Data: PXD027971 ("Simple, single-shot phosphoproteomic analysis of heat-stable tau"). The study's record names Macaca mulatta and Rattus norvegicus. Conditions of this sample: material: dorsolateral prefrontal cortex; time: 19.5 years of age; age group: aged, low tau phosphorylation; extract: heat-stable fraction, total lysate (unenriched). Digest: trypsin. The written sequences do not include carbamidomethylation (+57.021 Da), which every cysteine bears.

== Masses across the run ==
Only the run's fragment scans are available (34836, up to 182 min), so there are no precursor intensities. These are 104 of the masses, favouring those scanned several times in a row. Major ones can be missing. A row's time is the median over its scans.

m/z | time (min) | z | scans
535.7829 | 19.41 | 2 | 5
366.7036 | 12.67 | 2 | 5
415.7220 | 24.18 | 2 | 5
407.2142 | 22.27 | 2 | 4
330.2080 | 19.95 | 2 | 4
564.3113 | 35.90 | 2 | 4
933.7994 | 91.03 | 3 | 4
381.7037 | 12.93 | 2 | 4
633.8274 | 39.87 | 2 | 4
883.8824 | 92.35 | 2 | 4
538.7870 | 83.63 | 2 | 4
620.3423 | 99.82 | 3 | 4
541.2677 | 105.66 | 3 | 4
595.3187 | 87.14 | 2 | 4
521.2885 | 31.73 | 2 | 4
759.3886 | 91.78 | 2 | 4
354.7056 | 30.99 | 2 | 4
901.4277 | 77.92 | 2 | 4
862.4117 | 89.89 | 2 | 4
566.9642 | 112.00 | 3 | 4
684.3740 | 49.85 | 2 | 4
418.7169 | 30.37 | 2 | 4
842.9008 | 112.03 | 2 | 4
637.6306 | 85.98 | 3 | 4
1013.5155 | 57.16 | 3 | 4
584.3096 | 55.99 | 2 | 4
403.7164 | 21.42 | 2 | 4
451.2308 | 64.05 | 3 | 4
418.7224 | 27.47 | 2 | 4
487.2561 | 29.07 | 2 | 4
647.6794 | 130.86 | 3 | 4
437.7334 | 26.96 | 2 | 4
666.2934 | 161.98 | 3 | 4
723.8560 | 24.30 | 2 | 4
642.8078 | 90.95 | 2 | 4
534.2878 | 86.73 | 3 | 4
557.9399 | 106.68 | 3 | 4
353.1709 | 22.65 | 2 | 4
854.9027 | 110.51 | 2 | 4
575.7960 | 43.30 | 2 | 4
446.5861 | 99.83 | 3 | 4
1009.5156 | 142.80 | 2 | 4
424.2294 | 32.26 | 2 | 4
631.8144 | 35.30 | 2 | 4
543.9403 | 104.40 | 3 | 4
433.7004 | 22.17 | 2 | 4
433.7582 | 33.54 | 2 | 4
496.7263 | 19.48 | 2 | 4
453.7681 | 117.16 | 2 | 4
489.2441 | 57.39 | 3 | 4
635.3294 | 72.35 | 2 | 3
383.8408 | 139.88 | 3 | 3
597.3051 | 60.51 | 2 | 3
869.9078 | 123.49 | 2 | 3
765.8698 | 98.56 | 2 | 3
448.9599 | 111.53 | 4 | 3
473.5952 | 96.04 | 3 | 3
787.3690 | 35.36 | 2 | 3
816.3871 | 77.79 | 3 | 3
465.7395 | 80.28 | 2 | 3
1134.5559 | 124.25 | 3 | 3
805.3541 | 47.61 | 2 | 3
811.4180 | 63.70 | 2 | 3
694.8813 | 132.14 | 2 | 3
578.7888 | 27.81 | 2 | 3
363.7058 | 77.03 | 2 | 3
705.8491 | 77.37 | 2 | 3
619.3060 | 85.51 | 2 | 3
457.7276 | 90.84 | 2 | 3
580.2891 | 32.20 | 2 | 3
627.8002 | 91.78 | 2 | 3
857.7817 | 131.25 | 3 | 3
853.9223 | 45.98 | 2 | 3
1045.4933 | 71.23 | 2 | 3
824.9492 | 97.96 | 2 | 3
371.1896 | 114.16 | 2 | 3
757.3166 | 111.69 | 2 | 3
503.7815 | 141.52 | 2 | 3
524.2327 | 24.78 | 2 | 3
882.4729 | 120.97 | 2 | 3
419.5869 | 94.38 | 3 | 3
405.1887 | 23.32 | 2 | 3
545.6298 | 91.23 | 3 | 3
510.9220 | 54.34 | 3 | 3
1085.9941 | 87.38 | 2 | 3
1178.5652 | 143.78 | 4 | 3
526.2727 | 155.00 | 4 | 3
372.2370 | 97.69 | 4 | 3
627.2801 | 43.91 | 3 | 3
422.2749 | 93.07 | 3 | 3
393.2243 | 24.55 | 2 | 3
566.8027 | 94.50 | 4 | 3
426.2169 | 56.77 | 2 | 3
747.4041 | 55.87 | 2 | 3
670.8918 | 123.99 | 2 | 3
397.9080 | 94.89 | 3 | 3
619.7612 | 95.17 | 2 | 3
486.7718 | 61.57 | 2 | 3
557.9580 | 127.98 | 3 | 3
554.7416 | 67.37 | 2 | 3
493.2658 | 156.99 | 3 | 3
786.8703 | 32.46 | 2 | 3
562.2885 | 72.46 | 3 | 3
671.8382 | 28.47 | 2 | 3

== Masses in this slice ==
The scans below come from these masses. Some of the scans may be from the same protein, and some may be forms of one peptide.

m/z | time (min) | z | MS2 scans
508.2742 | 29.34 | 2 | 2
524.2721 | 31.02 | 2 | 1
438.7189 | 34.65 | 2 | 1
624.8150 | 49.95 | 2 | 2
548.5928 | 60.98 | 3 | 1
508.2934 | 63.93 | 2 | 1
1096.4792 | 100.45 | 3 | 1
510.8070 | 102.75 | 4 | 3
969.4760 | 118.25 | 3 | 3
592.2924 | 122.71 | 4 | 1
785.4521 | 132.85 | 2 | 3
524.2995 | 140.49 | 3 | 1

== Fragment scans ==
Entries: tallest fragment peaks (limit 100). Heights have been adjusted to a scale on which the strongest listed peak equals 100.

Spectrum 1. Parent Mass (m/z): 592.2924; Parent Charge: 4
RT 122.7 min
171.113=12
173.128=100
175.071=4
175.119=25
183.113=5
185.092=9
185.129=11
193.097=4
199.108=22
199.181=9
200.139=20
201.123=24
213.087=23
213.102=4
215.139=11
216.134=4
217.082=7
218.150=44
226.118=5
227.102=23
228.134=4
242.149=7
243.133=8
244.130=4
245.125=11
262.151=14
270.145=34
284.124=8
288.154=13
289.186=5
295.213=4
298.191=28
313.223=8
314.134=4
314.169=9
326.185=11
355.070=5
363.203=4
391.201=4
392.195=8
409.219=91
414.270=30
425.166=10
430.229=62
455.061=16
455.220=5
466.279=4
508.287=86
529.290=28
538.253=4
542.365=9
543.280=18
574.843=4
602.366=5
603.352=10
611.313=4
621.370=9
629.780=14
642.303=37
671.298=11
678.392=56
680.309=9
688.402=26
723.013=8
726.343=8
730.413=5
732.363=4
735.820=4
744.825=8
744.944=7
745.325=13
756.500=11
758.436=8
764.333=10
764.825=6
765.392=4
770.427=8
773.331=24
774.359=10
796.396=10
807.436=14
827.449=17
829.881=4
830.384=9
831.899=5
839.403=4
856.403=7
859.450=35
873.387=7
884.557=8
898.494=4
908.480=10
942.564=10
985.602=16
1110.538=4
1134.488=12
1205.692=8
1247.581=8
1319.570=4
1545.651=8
Interpreted peaks:
  173.128 a2
  409.219 y3
  508.287 y4
  678.392 y6
  175.119 y1
  201.123 b2
  807.436 y7
  262.151 y2
  245.125 y2-NH3
  908.480 y8
  621.370 y5
  726.343 PELDRD internal
  392.195 y3-NH3
  873.387 b16^2
  183.113 b2-H2O
  455.220 b8-NH3^2
  611.313 PELDR internal
  1110.538 y10
Candidate: SLPELDRDKSDSDTEGLVFSR
Assignment confidence: 99%

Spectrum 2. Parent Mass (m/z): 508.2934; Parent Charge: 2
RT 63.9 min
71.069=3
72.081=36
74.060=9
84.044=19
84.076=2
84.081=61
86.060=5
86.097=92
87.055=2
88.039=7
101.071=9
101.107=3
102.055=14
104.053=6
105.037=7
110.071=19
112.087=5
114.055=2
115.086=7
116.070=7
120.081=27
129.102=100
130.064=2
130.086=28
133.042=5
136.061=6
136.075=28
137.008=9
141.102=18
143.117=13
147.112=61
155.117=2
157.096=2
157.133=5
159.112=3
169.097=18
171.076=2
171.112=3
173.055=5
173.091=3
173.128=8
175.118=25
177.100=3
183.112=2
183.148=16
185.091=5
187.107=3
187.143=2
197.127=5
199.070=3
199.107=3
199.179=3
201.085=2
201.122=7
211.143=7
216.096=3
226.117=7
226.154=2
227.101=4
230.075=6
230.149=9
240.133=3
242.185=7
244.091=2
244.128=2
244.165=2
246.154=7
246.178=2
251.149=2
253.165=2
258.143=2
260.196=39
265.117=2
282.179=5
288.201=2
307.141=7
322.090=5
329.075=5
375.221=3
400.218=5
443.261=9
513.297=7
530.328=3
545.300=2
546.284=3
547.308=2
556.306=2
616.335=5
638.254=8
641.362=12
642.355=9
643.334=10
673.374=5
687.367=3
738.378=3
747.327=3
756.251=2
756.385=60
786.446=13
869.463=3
Interpreted peaks:
  129.102 y1-H2O
  86.097 imm(L/I)
  84.081 imm(K-NH3)
  147.112 y1
  756.385 b7
  260.196 y2
  72.081 imm(V)
  130.086 y1-NH3
  443.261 b4
  74.060 imm(T)
  88.039 imm(D)
  211.143 b2-NH3
  242.185 y2-H2O
  101.107 a1
  687.367 y6
  738.378 b7-H2O
  869.463 b8
  87.055 imm(N)
Candidate: KVTNDPTIK
Assignment confidence: 55%

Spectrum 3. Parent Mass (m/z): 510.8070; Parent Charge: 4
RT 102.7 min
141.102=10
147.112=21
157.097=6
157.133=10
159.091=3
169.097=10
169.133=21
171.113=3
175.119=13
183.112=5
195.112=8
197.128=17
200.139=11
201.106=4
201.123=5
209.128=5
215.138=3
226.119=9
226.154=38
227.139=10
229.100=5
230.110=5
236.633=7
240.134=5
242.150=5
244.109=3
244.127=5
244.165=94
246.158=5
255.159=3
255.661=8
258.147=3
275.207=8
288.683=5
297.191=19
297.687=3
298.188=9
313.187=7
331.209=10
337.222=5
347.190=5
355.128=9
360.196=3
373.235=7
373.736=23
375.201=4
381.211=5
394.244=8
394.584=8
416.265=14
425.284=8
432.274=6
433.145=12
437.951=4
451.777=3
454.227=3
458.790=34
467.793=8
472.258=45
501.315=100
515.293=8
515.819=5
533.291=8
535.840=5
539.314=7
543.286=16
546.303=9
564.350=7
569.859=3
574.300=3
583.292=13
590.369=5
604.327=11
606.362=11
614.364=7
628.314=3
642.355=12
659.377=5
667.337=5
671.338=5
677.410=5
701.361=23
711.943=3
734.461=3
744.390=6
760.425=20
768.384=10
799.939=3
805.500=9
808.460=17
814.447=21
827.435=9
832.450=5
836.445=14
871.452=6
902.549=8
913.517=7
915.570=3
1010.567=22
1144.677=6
Interpreted peaks:
  244.165 y2
  472.258 y4
  226.154 b2
  701.361 y6
  1010.567 y9
  814.447 y7
  147.112 y1
  297.191 b3
  808.460 y15^2
  583.292 y5-NH3
  606.362 PPVSPK internal
  227.139 y2-NH3
  805.500 b8
  394.244 b8-H2O^2
  425.284 b4
  902.549 b9
  313.187 SPK internal
  539.314 y15^3
  564.350 b11^2
  236.633 y4^2
  913.517 y8
  381.211 PPVS internal
  209.128 b2-NH3
  515.819 b10^2
  375.201 y3
  451.777 b9^2
  799.939 y15-NH3^2
  711.943 b14-H2O^2
Candidate: KPAKPPVSPKPVLTQPMPK
Assignment confidence: 99%

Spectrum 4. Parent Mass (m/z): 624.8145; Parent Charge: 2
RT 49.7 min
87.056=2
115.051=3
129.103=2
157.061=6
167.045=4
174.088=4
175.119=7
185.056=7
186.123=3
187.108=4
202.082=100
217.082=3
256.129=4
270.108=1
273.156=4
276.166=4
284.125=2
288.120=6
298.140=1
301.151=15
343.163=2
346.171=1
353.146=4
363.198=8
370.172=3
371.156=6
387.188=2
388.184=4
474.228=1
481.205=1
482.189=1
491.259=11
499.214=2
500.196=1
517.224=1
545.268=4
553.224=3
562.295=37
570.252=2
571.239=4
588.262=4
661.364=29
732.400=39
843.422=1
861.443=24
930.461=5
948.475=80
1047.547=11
Interpreted peaks:
  202.082 b2
  948.475 y9
  732.400 y7
  562.295 y5
  661.364 y6
  861.443 y8
  301.151 b3
  1047.547 y10
  491.259 y4
  363.198 y3
  185.056 b2-NH3
  175.119 y1
  371.156 b4-NH3
  288.120 SEA internal
  930.461 y9-H2O
  273.156 a3
  388.184 b4
  174.088 a2
  276.166 y2
  571.239 b6-NH3
  545.268 y5-NH3
  588.262 b6
  187.108 VS internal
  217.082 SE internal
  370.172 b4-H2O
  387.188 VSEA internal
  87.056 imm(N)
  499.214 b5-H2O
  284.125 b3-NH3
  570.252 b6-H2O
  346.171 y3-NH3
  500.196 b5-NH3
  517.224 b5
  474.228 y4-NH3
  270.108 SEA-H2O internal
Candidate: SNVSEAVAQSTR
Assignment confidence: 99%

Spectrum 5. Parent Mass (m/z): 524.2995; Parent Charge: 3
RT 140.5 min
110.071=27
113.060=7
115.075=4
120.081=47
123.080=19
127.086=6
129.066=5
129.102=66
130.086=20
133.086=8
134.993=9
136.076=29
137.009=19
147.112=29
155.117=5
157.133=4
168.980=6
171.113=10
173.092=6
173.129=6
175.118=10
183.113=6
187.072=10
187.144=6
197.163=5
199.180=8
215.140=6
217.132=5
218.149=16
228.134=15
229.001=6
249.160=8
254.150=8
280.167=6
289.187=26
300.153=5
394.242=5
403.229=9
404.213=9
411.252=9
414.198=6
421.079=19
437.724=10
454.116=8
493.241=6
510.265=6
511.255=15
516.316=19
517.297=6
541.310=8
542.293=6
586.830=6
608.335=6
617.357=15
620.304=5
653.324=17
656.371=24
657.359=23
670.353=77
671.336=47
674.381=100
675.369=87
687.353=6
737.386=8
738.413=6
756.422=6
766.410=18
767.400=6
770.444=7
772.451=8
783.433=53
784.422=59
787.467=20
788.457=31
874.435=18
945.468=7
Interpreted peaks:
  674.381 y7
  129.102 y1-H2O
  784.422 b7
  120.081 b2-H2O^2
  671.336 b6
  147.112 y1
  289.187 y3
  656.371 y7-H2O
  657.359 y7-NH3
  130.086 y1-NH3
  787.467 y8
  516.316 y5
  766.410 b7-H2O
  653.324 b6-H2O
  218.149 y2
  228.134 LN internal
  617.357 y6
  187.072 GE internal
  171.113 LG internal
  403.229 y4
  770.444 y8-NH3
  187.144 TL-CO internal
  542.293 b5
  767.400 b7-NH3
  756.422 a7
  414.198 QN(deam)LG internal
  215.140 TL internal
  300.153 LGE internal
  394.242 y8^2
Candidate: KQN(deam)LGELIGTLNAAK
Assignment confidence: 60%
Runners-up: KQ(deam)NLGELIGTLNAAK (confidence 35%)
The doubt is over which residue is modified.

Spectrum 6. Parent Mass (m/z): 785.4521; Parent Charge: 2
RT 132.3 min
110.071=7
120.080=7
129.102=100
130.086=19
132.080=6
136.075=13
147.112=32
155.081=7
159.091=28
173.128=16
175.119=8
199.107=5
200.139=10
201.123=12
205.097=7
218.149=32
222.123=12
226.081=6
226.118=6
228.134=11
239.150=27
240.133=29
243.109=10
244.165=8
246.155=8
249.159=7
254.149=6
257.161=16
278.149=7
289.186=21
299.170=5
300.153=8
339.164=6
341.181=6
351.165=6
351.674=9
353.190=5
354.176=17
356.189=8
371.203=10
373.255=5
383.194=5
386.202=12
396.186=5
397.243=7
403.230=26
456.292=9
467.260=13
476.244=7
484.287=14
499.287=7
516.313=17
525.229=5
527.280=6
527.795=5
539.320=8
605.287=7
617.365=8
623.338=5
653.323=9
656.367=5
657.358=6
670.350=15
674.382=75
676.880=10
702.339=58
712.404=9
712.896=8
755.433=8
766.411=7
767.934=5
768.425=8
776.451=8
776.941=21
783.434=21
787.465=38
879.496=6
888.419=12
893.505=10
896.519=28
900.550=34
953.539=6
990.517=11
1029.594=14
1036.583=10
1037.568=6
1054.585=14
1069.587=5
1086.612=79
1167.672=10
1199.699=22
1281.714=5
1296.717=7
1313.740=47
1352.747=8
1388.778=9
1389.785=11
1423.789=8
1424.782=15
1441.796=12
Interpreted peaks:
  129.102 y1-H2O
  1086.612 y11
  674.382 y7
  1313.740 y13
  787.465 y8
  900.550 y9
  147.112 y1
  218.149 y2
  240.133 b2-NH3
  896.519 b8
  239.150 b2-H2O
  403.230 y4
  1199.699 y12
  783.434 b7
  289.186 y3
  776.941 p-NH3^2
  130.086 y1-NH3
  354.176 b3-NH3
  516.313 y5
  257.161 b2
  670.350 b6
  1424.782 y14-NH3
  1054.585 b10
  484.287 b4
  1029.594 y10
  467.260 b4-NH3
  1441.796 y14
  386.202 y4-NH3
  201.123 y2-NH3
  228.134 NL internal
  676.880 b13^2
  371.203 b3
  243.109 QN internal
  1167.672 b11
  200.139 y2-H2O
  1036.583 b10-H2O
  712.404 b14^2
  456.292 a4
  653.323 b6-NH3
  300.153 LGE internal
  617.365 y6
  1423.789 b14
  1352.747 b13
  712.896 y14-NH3^2
  776.451 p-H2O^2
  766.411 b7-NH3
  1296.717 y13-NH3
  499.287 y5-NH3
  657.358 y7-NH3
  1037.568 b10-NH3
  879.496 b8-NH3
  953.539 b9
  299.170 LNA internal
  353.190 b3-H2O
  1281.714 b12
  527.795 b10^2
  1069.587 y11-NH3
  656.367 y7-H2O
Candidate: KQNLGELIGTLNAAK
Assignment confidence: 99%

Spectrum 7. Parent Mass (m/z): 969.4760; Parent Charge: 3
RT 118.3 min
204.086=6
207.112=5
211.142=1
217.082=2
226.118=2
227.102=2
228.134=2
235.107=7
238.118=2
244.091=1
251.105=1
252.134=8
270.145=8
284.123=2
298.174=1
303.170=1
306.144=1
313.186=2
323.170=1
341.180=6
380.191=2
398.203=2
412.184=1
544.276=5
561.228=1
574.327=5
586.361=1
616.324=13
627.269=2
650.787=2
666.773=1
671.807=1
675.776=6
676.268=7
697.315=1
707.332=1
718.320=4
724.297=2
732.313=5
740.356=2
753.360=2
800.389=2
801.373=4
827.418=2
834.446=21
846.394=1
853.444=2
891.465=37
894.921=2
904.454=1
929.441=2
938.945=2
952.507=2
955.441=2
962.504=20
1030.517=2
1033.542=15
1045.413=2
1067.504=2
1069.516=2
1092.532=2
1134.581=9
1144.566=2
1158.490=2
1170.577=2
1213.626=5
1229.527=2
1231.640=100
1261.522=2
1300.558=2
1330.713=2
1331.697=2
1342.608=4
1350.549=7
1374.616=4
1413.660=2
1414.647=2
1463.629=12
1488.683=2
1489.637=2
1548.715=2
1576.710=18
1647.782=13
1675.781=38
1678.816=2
Interpreted peaks:
  1231.640 y12
  1675.781 b15
  891.465 y8
  834.446 y7
  962.504 y9
  1576.710 b14
  1033.542 y10
  1647.782 a15
  616.324 y12^2
  1463.629 b13
  1134.581 y11
  252.134 PTA-H2O internal
  270.145 PTA internal
  1350.549 b12
  235.107 b2
  341.180 PTAA internal
  675.776 b12^2
  732.313 b13^2
  1213.626 y12-H2O
  574.327 y5
  207.112 a2
  1548.715 a14
  226.118 AGP internal
  217.082 SE internal
  740.356 PERDEL internal
  1330.713 y13
  398.203 PTAAG internal
  228.134 VQ internal
  627.269 PERDE internal
  227.102 EP internal
  666.773 b12-H2O^2
  306.144 b3
  298.174 VPT internal
Candidate: YAASDSEPERDELLVPTAAGPYATVQR
Assignment confidence: 90%

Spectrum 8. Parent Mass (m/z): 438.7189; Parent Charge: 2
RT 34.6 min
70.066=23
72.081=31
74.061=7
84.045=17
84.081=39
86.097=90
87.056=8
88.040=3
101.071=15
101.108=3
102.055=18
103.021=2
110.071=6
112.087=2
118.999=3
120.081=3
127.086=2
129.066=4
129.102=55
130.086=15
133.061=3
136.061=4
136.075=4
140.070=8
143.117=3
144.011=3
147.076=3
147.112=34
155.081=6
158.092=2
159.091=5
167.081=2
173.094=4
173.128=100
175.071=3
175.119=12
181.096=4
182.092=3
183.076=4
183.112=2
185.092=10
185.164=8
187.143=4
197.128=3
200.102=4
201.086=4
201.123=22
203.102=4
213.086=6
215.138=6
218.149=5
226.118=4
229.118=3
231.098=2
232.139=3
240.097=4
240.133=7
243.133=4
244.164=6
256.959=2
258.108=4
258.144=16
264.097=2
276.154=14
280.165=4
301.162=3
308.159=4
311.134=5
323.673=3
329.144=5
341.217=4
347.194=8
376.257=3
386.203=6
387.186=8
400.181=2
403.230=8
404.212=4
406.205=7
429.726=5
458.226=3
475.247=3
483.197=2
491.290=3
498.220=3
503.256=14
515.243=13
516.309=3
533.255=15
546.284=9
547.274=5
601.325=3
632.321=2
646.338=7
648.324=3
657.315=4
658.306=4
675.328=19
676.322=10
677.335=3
Interpreted peaks:
  86.097 imm(L/I)
  129.102 y1-H2O
  84.081 imm(K-NH3)
  147.112 y1
  102.055 a1
  84.045 imm(E-H2O)
  258.144 y2-H2O
  130.086 y1-NH3
  533.255 y4
  101.071 imm(Q)
  276.154 y2
  515.243 y4-H2O
  387.186 y3-NH3
  74.061 imm(T)
  646.338 y5
  213.086 b2-H2O
  386.203 y3-H2O
  404.212 y3
  203.102 a2
  101.108 imm(K)
  323.673 y5^2
  231.098 b2
Candidate: ETIEQEK
Assignment confidence: 99%

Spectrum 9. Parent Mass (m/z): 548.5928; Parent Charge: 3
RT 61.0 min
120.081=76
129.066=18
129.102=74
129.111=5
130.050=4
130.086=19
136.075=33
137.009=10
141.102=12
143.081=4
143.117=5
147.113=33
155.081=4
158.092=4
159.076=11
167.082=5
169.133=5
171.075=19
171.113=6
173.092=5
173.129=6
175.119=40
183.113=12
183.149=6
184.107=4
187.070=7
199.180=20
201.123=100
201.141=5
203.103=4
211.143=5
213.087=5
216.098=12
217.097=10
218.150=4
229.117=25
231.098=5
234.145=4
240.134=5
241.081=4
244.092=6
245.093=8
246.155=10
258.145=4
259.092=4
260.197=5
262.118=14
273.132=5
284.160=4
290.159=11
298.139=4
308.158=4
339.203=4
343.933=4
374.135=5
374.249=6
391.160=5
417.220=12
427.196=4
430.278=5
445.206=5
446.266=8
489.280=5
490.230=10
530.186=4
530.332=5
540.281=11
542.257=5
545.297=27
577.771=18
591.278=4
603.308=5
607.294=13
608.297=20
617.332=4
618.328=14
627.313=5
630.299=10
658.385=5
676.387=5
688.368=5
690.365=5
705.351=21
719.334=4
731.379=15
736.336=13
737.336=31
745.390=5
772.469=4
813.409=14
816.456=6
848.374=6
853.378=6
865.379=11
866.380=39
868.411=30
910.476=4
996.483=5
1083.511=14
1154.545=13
Interpreted peaks:
  120.081 imm(F)
  175.119 y1
  136.075 imm(Y)
  868.411 y7
  705.351 y6
  577.771 y10^2
  1083.511 y9
  618.328 y5
  262.118 b2
  1154.545 y10
  246.155 y2
  630.299 b6-H2O
  490.230 b4
  245.093 b2-NH3
  374.249 y3
  627.313 y11^2
  391.160 b3
  240.134 VAS-H2O internal
  489.280 y4
  374.135 b3-NH3
  542.257 y9^2
  996.483 y8
  158.092 y1-NH3
  258.145 VAS internal
Candidate: FNEVASQYSEDKAR
Assignment confidence: 99%

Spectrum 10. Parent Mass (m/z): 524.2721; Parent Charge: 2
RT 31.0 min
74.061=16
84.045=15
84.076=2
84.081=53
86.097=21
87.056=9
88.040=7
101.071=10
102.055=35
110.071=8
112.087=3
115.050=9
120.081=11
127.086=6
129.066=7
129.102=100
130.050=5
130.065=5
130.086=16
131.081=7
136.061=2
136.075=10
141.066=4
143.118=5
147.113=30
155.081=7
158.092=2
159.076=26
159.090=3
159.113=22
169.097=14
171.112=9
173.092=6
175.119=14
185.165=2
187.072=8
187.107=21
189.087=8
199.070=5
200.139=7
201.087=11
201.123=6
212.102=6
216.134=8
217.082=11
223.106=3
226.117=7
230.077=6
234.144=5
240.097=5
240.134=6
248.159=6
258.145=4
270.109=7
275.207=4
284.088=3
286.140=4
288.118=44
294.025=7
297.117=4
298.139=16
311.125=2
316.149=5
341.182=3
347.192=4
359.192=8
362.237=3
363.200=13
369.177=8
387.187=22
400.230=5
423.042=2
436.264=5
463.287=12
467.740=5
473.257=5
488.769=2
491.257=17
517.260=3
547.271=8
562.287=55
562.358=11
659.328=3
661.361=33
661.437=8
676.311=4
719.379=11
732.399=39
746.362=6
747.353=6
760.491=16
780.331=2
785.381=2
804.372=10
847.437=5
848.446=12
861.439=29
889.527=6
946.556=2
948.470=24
Against scan 4, this peptide measures about 201.08 Da lighter. Shared peaks include scan 4's y1, y3, y4, y5, y6, y7, y8 and y9. Moved by the same mass: scan 4's b6 to 387.187 (b4 here).
Interpreted peaks:
  562.287 y5
  288.118 SEA internal
  732.399 y7
  102.055 imm(E)
  661.361 y6
  861.439 y8
  948.470 y9
  159.113 a2
  387.187 b4
  187.107 b2
  491.257 y4
  74.061 imm(T)
  298.139 b3-H2O
  84.045 imm(E-H2O)
  169.097 b2-H2O
  175.119 y1
  363.200 y3
  101.071 imm(Q)
  369.177 b4-H2O
  359.192 a4
  270.109 SEA-H2O internal
  316.149 b3
  112.087 imm(R-NH3)
  158.092 y1-NH3
Candidate: VSEAVAQSTR
Assignment confidence: 99%

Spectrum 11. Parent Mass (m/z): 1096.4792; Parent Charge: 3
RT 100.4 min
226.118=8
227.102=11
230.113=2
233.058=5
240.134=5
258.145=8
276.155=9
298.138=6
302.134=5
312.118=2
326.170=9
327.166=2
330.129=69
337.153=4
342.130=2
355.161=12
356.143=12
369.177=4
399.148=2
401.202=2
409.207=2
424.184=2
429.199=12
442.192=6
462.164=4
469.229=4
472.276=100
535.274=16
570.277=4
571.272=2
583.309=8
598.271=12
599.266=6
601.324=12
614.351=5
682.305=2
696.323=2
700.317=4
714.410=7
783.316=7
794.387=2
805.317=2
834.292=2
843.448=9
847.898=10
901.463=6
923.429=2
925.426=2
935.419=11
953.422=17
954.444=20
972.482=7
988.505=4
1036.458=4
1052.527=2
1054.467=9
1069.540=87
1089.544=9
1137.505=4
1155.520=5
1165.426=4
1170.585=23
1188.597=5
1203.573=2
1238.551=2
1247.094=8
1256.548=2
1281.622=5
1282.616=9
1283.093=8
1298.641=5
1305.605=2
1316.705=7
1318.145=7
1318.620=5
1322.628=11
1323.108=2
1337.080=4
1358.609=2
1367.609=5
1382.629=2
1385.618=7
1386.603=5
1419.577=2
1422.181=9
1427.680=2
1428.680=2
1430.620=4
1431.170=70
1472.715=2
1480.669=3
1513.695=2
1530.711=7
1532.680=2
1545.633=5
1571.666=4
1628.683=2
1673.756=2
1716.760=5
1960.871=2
Interpreted peaks: none made
Candidate: no confident match

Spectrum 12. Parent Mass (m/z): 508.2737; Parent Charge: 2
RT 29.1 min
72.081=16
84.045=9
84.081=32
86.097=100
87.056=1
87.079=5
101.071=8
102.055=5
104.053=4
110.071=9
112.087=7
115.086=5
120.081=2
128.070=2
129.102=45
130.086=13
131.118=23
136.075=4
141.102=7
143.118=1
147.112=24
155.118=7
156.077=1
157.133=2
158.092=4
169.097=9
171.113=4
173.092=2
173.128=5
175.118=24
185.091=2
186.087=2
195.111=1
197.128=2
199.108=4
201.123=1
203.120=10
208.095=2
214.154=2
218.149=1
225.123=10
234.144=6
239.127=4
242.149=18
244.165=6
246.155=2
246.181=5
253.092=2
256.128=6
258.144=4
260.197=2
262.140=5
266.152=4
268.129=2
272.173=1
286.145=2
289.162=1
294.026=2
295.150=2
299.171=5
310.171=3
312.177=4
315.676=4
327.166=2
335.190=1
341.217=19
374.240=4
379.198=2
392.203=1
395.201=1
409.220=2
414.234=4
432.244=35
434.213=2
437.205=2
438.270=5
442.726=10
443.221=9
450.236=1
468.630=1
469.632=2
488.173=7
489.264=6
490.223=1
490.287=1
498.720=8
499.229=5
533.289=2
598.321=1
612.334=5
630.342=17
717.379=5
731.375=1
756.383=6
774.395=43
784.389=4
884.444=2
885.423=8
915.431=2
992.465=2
Interpreted peaks:
  86.097 imm(L/I)
  129.102 y1-H2O
  774.395 y8
  432.244 y4
  84.081 imm(K-NH3)
  147.112 y1
  242.149 b2
  630.342 y6
  130.086 y1-NH3
  442.726 y9-H2O^2
  225.123 b2-NH3
  443.221 y9-NH3^2
  84.045 imm(Q-NH3)
  101.071 imm(Q)
  885.423 y9-NH3
  756.383 y8-H2O
  234.144 y2
  299.171 b3
  717.379 y7
  612.334 y6-H2O
  258.144 y5-H2O^2
  414.234 y4-H2O
  171.113 PT-CO internal
  158.092 QG-CO internal
  199.108 PT internal
  315.676 y6^2
  185.091 SP internal
  214.154 a2
  186.087 QG internal
  533.289 y5
  884.444 y9-H2O
  335.190 y3
Candidate: IQGSPTPTSK
Assignment confidence: 99%

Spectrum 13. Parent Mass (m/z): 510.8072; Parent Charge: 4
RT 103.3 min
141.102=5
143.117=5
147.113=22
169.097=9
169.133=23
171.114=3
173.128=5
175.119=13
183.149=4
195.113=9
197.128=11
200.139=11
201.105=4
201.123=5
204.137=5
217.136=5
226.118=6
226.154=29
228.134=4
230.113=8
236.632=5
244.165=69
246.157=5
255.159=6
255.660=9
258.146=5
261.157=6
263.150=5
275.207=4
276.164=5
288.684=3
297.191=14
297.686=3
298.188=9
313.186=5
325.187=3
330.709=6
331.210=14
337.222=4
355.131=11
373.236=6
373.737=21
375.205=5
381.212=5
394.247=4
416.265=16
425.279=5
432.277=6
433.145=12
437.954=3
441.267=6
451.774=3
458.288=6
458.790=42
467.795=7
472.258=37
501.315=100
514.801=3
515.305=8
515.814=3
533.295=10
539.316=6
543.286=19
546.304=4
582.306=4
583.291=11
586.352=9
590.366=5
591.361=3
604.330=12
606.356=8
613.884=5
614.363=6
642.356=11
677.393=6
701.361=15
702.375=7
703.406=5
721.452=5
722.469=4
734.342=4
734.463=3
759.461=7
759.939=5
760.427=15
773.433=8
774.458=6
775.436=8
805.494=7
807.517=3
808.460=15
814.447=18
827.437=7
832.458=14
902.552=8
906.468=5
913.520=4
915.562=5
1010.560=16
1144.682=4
Same precursor as scan 3. Recurring here: scan 3's y4, y4^2, y6, y7, y8, y9, y15^2 and y15^3.
Interpreted peaks:
  244.165 y2
  472.258 y4
  226.154 b2
  147.113 y1
  814.447 y7
  1010.560 y9
  808.460 y15^2
  701.361 y6
  297.191 b3
  583.291 y5-NH3
  902.552 b9
  606.356 PPVSPK internal
  805.494 b8
  539.316 y15^3
  590.366 PAKPPV internal
  313.186 SPK internal
  613.884 b12^2
  375.205 y3
  381.212 PPVS internal
  759.939 y14^2
  236.632 y4^2
  394.247 b8-H2O^2
  913.520 y8
  451.774 b9^2
Candidate: KPAKPPVSPKPVLTQPMPK
Assignment confidence: 99%

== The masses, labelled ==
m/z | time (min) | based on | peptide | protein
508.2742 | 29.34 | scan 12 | IQGSPTPTSK | CASKIN1
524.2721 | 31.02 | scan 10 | VSEAVAQSTR | TPI1
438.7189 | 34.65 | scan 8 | ETIEQEK | Stx1b (or a close relative)
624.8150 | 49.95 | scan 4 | SNVSEAVAQSTR | TPI1
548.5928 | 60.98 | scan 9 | FNEVASQYSEDKAR | Peptidyl-prolyl cis-trans isomerase (G7NS38)
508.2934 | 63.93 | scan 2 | KVTNDPTIK (uncertain) | -
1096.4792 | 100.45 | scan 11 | unlabelled | -
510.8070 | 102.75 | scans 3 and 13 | KPAKPPVSPKPVLTQPMPK | CASKIN1
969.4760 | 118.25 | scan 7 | YAASDSEPERDELLVPTAAGPYATVQR | CASKIN1
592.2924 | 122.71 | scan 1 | SLPELDRDKSDSDTEGLVFSR | EPB41L1
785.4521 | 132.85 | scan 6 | KQNLGELIGTLNAAK | TPI1
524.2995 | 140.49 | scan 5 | KQN(deam)LGELIGTLNAAK (site uncertain) | TPI1

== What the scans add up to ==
- Scans 3, 7, 12 and 13: 3 peptides of Caskin-1 (CASKIN1, F6QHA2). These scans cover residues 886-912 and 1220-1248 of its 1428 residues.
- Scans 4, 5, 6 and 10: 3 peptides of Triosephosphate isomerase (TPI1, P15426). These scans cover residues 19-33 and 195-206 of its 249 residues.